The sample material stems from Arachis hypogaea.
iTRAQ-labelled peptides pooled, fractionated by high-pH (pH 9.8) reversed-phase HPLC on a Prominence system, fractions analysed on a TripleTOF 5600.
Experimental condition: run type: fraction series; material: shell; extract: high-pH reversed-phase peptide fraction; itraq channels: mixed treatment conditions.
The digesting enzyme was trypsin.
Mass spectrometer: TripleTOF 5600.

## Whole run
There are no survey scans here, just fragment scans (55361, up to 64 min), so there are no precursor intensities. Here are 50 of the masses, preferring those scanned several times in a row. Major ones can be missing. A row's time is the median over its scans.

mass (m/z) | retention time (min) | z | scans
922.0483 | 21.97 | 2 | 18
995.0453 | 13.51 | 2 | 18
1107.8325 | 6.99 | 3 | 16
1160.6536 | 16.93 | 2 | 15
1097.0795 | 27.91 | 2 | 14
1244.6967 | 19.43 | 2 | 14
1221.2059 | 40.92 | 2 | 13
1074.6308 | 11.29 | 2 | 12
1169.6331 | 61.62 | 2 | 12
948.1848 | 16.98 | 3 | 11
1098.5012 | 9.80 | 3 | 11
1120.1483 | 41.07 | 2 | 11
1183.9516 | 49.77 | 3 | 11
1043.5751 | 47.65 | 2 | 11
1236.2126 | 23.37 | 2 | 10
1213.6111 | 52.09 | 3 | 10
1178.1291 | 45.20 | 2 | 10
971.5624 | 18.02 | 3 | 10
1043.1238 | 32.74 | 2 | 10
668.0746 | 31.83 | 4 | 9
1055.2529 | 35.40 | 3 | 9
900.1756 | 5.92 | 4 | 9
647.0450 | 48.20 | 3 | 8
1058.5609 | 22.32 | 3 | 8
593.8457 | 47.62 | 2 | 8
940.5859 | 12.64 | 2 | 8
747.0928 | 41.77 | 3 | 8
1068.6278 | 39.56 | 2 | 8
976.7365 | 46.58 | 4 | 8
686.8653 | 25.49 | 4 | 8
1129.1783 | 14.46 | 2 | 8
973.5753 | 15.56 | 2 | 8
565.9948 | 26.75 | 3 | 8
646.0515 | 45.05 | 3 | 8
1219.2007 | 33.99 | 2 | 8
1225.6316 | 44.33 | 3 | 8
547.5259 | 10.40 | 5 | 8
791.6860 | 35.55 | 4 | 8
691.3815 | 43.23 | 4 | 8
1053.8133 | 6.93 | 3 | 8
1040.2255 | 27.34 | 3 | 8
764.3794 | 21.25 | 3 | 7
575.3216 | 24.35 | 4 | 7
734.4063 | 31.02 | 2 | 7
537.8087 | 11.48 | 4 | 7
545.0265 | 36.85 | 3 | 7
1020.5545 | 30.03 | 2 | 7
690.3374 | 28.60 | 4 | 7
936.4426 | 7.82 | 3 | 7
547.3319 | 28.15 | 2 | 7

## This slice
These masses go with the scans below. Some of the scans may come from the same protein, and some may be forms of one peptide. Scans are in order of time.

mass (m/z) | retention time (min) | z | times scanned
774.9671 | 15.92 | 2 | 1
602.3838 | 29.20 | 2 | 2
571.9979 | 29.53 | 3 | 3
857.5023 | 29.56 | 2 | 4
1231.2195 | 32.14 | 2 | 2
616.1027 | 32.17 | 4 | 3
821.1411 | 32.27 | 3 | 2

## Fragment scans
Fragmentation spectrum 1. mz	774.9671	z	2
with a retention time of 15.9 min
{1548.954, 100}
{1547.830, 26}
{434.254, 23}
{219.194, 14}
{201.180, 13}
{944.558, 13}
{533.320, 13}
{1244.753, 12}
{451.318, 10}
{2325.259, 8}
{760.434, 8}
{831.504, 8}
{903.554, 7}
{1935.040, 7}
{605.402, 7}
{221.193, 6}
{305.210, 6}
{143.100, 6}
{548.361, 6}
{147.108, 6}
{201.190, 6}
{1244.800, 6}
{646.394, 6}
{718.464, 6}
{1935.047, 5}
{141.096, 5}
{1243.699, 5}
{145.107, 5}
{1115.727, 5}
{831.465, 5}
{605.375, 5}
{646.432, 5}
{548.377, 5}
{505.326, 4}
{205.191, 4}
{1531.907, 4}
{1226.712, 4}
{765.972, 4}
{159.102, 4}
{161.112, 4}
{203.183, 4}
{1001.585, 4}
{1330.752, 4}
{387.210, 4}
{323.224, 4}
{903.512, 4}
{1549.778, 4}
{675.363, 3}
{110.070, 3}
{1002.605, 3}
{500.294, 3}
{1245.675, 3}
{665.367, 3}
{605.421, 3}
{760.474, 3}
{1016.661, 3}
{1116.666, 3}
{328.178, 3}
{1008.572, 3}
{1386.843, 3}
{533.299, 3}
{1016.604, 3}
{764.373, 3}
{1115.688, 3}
Proposed peptides:
1) (itraq8)-EVINALGPK(itraq8): 99%
From: glyoxylate reductase (NADP(+)) (Ahy_B09g094879, A0A444XCB6)
Ion assignments: y1 (451.318), y2 (548.377), y3 (605.402), y4 (718.464), y6 (903.554), y8 (1115.727), b1 (434.254), b2 (533.320), b5 (831.504), b6 (944.558), b7 (1001.585), a2 (505.326), precursor-H2O++ (765.972), precursor (1548.954), cleaved tag (305.210)

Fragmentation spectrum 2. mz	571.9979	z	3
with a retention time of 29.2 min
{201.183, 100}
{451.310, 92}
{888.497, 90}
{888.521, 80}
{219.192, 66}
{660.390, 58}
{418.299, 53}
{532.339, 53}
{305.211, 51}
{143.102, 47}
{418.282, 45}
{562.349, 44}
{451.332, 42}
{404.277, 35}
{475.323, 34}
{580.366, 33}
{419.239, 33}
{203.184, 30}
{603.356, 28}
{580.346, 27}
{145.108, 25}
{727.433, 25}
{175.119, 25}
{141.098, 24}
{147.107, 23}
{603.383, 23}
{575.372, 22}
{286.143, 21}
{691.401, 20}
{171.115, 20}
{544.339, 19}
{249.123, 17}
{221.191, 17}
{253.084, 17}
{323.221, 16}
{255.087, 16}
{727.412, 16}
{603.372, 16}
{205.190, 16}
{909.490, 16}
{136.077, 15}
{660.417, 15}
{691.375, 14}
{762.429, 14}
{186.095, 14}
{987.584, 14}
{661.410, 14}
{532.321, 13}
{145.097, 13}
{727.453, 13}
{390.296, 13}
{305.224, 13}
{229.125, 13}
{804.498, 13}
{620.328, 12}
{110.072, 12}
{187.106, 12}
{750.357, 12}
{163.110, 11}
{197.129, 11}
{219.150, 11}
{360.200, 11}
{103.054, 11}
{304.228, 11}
Proposed peptides:
1) (itraq8)-LGGAGLDVFEK(itraq8): 99%
From: glyoxylate reductase (NADP(+)) (Ahy_B09g094879, A0A444XCB6)
Ion assignments: y1 (451.310), y2 (580.366), y3 (727.433), b1 (418.299), b2 (475.323), b3 (532.339), b4 (603.372), b5 (660.390), b7 (888.497), b8 (987.584), y2-H2O (562.349), a1 (390.296), int GLD (286.143), cleaved tag (305.211)

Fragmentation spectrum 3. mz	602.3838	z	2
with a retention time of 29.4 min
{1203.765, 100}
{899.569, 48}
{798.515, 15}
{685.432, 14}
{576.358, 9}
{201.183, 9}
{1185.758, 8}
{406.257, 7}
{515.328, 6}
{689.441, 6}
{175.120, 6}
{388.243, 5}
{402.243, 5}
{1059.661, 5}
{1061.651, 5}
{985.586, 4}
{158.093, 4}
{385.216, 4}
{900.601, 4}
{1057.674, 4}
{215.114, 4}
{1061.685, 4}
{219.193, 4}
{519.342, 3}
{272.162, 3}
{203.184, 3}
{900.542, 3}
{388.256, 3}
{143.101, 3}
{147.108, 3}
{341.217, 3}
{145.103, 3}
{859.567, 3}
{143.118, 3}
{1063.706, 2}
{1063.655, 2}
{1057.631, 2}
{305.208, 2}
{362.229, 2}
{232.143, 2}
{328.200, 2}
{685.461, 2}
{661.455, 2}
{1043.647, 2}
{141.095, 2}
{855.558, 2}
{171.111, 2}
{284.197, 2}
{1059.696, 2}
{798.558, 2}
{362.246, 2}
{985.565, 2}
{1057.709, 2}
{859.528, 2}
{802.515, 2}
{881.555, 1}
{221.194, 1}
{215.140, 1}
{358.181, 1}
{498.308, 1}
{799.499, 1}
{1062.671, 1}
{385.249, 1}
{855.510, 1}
Proposed peptides:
1) (itraq8)-TLGILGLGR: 99%
From: glyoxylate reductase (NADP(+)) (Ahy_B09g094879, A0A444XCB6)
Ion assignments: y1 (175.120), y2 (232.143), y4 (402.243), y5 (515.328), y7 (685.432), y8 (798.515), b1 (406.257), b2 (519.342), b3 (576.358), b4 (689.441), b5 (802.515), b6 (859.567), y1-NH3 (158.093), y2-NH3 (215.114), y3-NH3 (328.200), y4-NH3 (385.216), y5-NH3 (498.308), a4 (661.455), precursor (1203.765), int LGI (284.197), int GILG (341.217)

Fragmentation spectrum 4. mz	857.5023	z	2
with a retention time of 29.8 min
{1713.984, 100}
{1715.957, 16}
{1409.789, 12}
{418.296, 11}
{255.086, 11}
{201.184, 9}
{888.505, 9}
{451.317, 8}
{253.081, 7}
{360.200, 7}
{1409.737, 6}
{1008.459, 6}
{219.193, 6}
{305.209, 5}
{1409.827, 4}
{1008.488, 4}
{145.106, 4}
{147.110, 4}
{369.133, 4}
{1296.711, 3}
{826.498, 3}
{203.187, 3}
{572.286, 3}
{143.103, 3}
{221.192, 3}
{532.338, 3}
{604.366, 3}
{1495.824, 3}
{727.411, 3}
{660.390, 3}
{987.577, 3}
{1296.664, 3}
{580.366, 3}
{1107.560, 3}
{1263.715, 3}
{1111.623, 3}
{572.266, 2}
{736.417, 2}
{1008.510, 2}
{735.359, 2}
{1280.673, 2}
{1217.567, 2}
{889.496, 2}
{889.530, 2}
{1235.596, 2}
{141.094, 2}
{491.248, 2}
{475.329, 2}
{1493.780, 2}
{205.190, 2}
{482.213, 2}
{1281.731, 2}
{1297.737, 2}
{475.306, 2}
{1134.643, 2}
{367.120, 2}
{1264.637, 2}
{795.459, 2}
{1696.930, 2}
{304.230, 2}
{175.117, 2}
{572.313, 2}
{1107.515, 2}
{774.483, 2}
The same neutral mass as scan 2, at another charge. Shared peaks include scan 2's b1, b3, b5, b7, b8, y1 and y2.
Proposed peptides:
1) (itraq8)-LGGAGLDVFEK(itraq8): 90%
From: glyoxylate reductase (NADP(+)) (Ahy_B09g094879, A0A444XCB6)
Ion assignments: y1 (451.317), y2 (580.366), y4 (826.498), y7 (1111.623), y10 (1296.711), b1 (418.296), b3 (532.338), b5 (660.390), b7 (888.505), b8 (987.577), b9 (1134.643)

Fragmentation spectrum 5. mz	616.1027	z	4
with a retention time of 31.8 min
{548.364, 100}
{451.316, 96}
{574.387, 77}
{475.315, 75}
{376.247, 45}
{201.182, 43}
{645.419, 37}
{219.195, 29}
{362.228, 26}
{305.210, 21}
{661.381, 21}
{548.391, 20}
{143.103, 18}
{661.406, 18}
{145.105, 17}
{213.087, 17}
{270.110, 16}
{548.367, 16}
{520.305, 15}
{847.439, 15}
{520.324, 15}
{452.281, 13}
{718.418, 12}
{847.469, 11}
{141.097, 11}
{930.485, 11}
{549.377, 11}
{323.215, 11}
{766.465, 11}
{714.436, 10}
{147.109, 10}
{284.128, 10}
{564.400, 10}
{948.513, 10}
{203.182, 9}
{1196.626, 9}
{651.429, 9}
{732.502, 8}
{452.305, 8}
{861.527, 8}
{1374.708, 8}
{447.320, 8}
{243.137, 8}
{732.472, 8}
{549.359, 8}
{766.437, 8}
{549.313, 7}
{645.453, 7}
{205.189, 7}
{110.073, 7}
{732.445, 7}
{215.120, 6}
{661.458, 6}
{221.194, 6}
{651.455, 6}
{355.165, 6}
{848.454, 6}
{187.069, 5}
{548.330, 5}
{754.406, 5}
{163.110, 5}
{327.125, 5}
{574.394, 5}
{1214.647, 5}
Proposed peptides:
1) (itraq8)-AVVASSSGGPDAALIEALPK(itraq8): 99%
From: glyoxylate reductase (NADP(+)) (Ahy_B09g094879, A0A444XCB6)
Ion assignments: y1 (451.316), y2 (548.367), y3 (661.458), y5 (861.527), b1 (376.247), b2 (475.315), b3 (574.387), b4 (645.419), b5 (732.445), b13 (1374.708), b5-H2O (714.436), a2 (447.320), int GGPD (327.125), cleaved tag (305.210)

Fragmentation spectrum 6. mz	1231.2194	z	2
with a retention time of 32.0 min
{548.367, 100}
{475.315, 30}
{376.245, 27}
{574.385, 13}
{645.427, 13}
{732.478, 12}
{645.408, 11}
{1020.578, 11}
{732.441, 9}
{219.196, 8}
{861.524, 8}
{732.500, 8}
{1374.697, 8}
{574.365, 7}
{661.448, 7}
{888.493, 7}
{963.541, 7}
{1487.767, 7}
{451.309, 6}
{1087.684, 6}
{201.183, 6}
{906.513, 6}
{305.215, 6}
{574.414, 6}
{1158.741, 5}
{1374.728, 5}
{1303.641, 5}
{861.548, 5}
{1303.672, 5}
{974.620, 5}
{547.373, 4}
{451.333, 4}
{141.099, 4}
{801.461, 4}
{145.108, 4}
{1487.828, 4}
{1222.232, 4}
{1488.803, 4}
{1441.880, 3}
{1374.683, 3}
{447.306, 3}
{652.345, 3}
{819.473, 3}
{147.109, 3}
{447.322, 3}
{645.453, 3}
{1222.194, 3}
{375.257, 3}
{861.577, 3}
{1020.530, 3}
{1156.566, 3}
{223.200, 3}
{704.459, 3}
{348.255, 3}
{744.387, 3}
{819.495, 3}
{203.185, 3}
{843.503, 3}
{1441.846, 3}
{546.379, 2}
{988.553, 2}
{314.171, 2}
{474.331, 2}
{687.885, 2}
The same neutral mass as scan 5, at another charge and at about the same time. Shared peaks include scan 5's b1, b2, b3, b4, b13, y2, y3 and y5.
Proposed peptides:
1) (itraq8)-AVVASSSGGPDAALIEALPK(itraq8): 99%
From: glyoxylate reductase (NADP(+)) (Ahy_B09g094879, A0A444XCB6)
Ion assignments: y2 (548.367), y3 (661.448), y4 (732.500), y5 (861.524), y6 (974.620), y7 (1087.684), y8 (1158.741), y11 (1441.846), b1 (376.245), b2 (475.315), b3 (574.385), b4 (645.427), b6 (819.495), b7 (906.513), b8 (963.541), b9 (1020.578), b12 (1303.672), b13 (1374.728), b14 (1487.828), b7-H2O (888.493), a1 (348.255), a2 (447.322), precursor-H2O++ (1222.194), int IEA (314.171)

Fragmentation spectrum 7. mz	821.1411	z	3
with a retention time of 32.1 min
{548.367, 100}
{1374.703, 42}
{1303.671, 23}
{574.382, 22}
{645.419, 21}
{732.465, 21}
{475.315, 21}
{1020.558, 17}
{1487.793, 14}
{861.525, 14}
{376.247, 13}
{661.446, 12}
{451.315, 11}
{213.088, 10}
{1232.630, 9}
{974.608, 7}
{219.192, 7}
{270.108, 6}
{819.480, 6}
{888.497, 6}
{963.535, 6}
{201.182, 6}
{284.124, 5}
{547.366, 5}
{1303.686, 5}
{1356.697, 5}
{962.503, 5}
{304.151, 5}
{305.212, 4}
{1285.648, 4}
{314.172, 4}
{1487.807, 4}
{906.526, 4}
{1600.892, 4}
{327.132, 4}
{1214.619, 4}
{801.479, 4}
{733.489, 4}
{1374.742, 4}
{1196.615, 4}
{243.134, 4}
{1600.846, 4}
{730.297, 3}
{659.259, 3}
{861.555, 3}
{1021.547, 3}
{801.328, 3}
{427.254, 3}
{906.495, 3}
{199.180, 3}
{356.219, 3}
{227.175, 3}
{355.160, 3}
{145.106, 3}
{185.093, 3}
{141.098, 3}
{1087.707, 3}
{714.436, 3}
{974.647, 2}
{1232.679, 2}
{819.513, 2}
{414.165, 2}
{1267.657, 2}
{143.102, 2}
Same neutral mass as scan 5, in a different charge state and at about the same time. Shared peaks include that scan's b2, b3, b4, b13, y1, y2, y3 and y5.
Proposed peptides:
1) (itraq8)-AVVASSSGGPDAALIEALPK(itraq8): 99%
From: glyoxylate reductase (NADP(+)) (Ahy_B09g094879, A0A444XCB6)
Ion assignments: y1 (451.315), y2 (548.367), y3 (661.446), y5 (861.525), y6 (974.608), y7 (1087.707), b1 (376.247), b2 (475.315), b3 (574.382), b4 (645.419), b5 (732.465), b6 (819.480), b7 (906.526), b8 (963.535), b9 (1020.558), b11 (1232.630), b12 (1303.686), b13 (1374.703), b14 (1487.807), b15 (1600.892), b5-H2O (714.436), b6-H2O (801.479), b7-H2O (888.497), b11-H2O (1214.619), b12-H2O (1285.648), b13-H2O (1356.697), int PD-CO (185.093), int LI-CO (199.180), int PD (213.088), int LI (227.175), int IE (243.134), int GPD (270.108), int PDA (284.124), int IEA (314.172), int PDAA (355.160), int ALIE (427.254), cleaved tag (305.212)

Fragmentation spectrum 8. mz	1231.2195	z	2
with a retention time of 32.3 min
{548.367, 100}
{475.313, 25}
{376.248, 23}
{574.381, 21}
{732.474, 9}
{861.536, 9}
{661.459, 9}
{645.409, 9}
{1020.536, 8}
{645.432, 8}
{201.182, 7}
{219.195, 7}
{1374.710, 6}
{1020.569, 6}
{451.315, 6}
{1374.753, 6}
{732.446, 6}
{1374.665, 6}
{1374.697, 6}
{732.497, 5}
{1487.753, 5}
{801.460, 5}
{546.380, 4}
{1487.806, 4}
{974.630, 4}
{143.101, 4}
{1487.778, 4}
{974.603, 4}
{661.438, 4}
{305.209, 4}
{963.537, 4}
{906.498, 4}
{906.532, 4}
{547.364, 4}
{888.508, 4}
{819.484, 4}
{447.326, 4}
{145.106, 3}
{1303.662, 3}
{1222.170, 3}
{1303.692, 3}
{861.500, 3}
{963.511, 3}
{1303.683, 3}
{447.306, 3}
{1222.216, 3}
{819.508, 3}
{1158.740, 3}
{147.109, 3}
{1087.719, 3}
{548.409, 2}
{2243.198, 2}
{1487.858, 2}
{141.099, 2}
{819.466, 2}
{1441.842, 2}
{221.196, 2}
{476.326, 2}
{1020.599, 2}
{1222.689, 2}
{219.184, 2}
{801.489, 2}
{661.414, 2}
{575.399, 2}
The same precursor as scan 6 and at about the same time. Shared peaks include scan 6's b14, y2, y3, y4, y5, y6, y8 and y11.
Proposed peptides:
1) (itraq8)-AVVASSSGGPDAALIEALPK(itraq8): 99%
From: glyoxylate reductase (NADP(+)) (Ahy_B09g094879, A0A444XCB6)
Ion assignments: y1 (451.315), y2 (548.367), y3 (661.459), y4 (732.497), y5 (861.536), y6 (974.630), y7 (1087.719), y8 (1158.740), y11 (1441.842), b1 (376.248), b2 (475.313), b3 (574.381), b4 (645.432), b5 (732.446), b6 (819.484), b7 (906.532), b8 (963.537), b9 (1020.569), b12 (1303.683), b13 (1374.710), b14 (1487.806), b6-H2O (801.489), b7-H2O (888.508), a2 (447.326), precursor-H2O++ (1222.216), precursor-NH3++ (1222.689)

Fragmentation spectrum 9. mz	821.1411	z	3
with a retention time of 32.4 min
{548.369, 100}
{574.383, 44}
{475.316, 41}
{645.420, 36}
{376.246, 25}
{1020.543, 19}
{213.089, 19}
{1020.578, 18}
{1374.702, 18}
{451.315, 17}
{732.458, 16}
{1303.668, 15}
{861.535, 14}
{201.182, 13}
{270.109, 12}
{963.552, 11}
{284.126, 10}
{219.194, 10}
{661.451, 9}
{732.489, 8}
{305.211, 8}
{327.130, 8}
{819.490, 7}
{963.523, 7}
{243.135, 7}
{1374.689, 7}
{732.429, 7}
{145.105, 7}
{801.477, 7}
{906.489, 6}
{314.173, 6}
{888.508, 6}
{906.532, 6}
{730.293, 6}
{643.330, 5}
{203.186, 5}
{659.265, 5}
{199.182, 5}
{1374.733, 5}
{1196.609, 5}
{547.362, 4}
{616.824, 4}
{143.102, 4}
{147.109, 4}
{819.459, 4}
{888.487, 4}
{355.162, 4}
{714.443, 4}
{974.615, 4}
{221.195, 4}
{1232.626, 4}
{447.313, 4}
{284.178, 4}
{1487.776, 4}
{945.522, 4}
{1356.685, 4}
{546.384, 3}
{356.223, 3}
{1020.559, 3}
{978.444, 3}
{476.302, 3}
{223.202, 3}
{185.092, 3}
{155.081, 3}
Same precursor as scan 7 and at about the same time. Shared peaks include that scan's b12, b13, b14, y1, y2, y3, y5 and y6.
Proposed peptides:
1) (itraq8)-AVVASSSGGPDAALIEALPK(itraq8): 99%
From: glyoxylate reductase (NADP(+)) (Ahy_B09g094879, A0A444XCB6)
Ion assignments: y1 (451.315), y2 (548.369), y3 (661.451), y4 (732.489), y5 (861.535), y6 (974.615), b1 (376.246), b2 (475.316), b3 (574.383), b4 (645.420), b5 (732.458), b6 (819.490), b7 (906.532), b8 (963.552), b9 (1020.559), b11 (1232.626), b12 (1303.668), b13 (1374.702), b14 (1487.776), b5-H2O (714.443), b6-H2O (801.477), b7-H2O (888.508), b8-H2O (945.522), b13-H2O (1356.685), a3 (546.384), int GP (155.081), int IE (243.135), int GPD (270.109), int GGPD (327.130), int PDAA (355.162), cleaved tag (305.211)

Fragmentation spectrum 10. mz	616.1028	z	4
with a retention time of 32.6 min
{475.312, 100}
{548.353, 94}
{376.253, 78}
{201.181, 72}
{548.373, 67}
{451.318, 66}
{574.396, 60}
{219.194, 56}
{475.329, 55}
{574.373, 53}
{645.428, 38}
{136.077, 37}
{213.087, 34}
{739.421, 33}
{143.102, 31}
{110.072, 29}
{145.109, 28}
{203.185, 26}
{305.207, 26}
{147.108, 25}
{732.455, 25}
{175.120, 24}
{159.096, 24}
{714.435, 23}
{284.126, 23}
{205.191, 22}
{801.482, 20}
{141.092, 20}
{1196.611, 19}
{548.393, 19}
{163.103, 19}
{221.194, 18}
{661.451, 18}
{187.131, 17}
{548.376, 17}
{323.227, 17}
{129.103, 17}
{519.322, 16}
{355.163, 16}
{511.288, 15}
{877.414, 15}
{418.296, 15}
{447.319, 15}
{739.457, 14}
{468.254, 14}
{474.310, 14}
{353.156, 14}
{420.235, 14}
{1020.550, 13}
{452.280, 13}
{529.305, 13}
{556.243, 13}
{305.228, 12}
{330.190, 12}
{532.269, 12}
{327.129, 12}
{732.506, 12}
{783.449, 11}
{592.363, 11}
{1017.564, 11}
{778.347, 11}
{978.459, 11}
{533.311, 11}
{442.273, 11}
The same precursor as scan 5. The peaks in common include scan 5's b1, b2, b3, b4, b5, y1, y2 and y3.
Proposed peptides:
1) (itraq8)-AVVASSSGGPDAALIEALPK(itraq8): 99%
From: glyoxylate reductase (NADP(+)) (Ahy_B09g094879, A0A444XCB6)
Ion assignments: y1 (451.318), y2 (548.373), y3 (661.451), y4 (732.506), b1 (376.253), b2 (475.312), b3 (574.396), b4 (645.428), b5 (732.455), b9 (1020.550), b5-H2O (714.435), b6-H2O (801.482), a2 (447.319), int PDA (284.126), int GGPD (327.129), int PDAA (355.163)

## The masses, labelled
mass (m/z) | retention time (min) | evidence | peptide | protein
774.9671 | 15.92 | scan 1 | (itraq8)-EVINALGPK(itraq8) | glyoxylate reductase (NADP(+)) (A0A444XCB6)
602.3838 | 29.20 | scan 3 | (itraq8)-TLGILGLGR | glyoxylate reductase (NADP(+)) (A0A444XCB6)
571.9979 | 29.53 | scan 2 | (itraq8)-LGGAGLDVFEK(itraq8) | glyoxylate reductase (NADP(+)) (A0A444XCB6)
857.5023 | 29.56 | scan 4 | (itraq8)-LGGAGLDVFEK(itraq8) | glyoxylate reductase (NADP(+)) (A0A444XCB6)
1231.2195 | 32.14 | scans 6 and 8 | (itraq8)-AVVASSSGGPDAALIEALPK(itraq8) | glyoxylate reductase (NADP(+)) (A0A444XCB6)
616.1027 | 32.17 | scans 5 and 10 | (itraq8)-AVVASSSGGPDAALIEALPK(itraq8) | glyoxylate reductase (NADP(+)) (A0A444XCB6)
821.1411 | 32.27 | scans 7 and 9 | (itraq8)-AVVASSSGGPDAALIEALPK(itraq8) | glyoxylate reductase (NADP(+)) (A0A444XCB6)

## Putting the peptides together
- Scans 1, 2, 3, 4, 5, 6, 7, 8, 9 and 10: 4 peptides of glyoxylate reductase (NADP(+)) (Ahy_B09g094879, A0A444XCB6). These scans cover residues 48-67, 146-154, 216-224 and 250-260 of its 313 residues.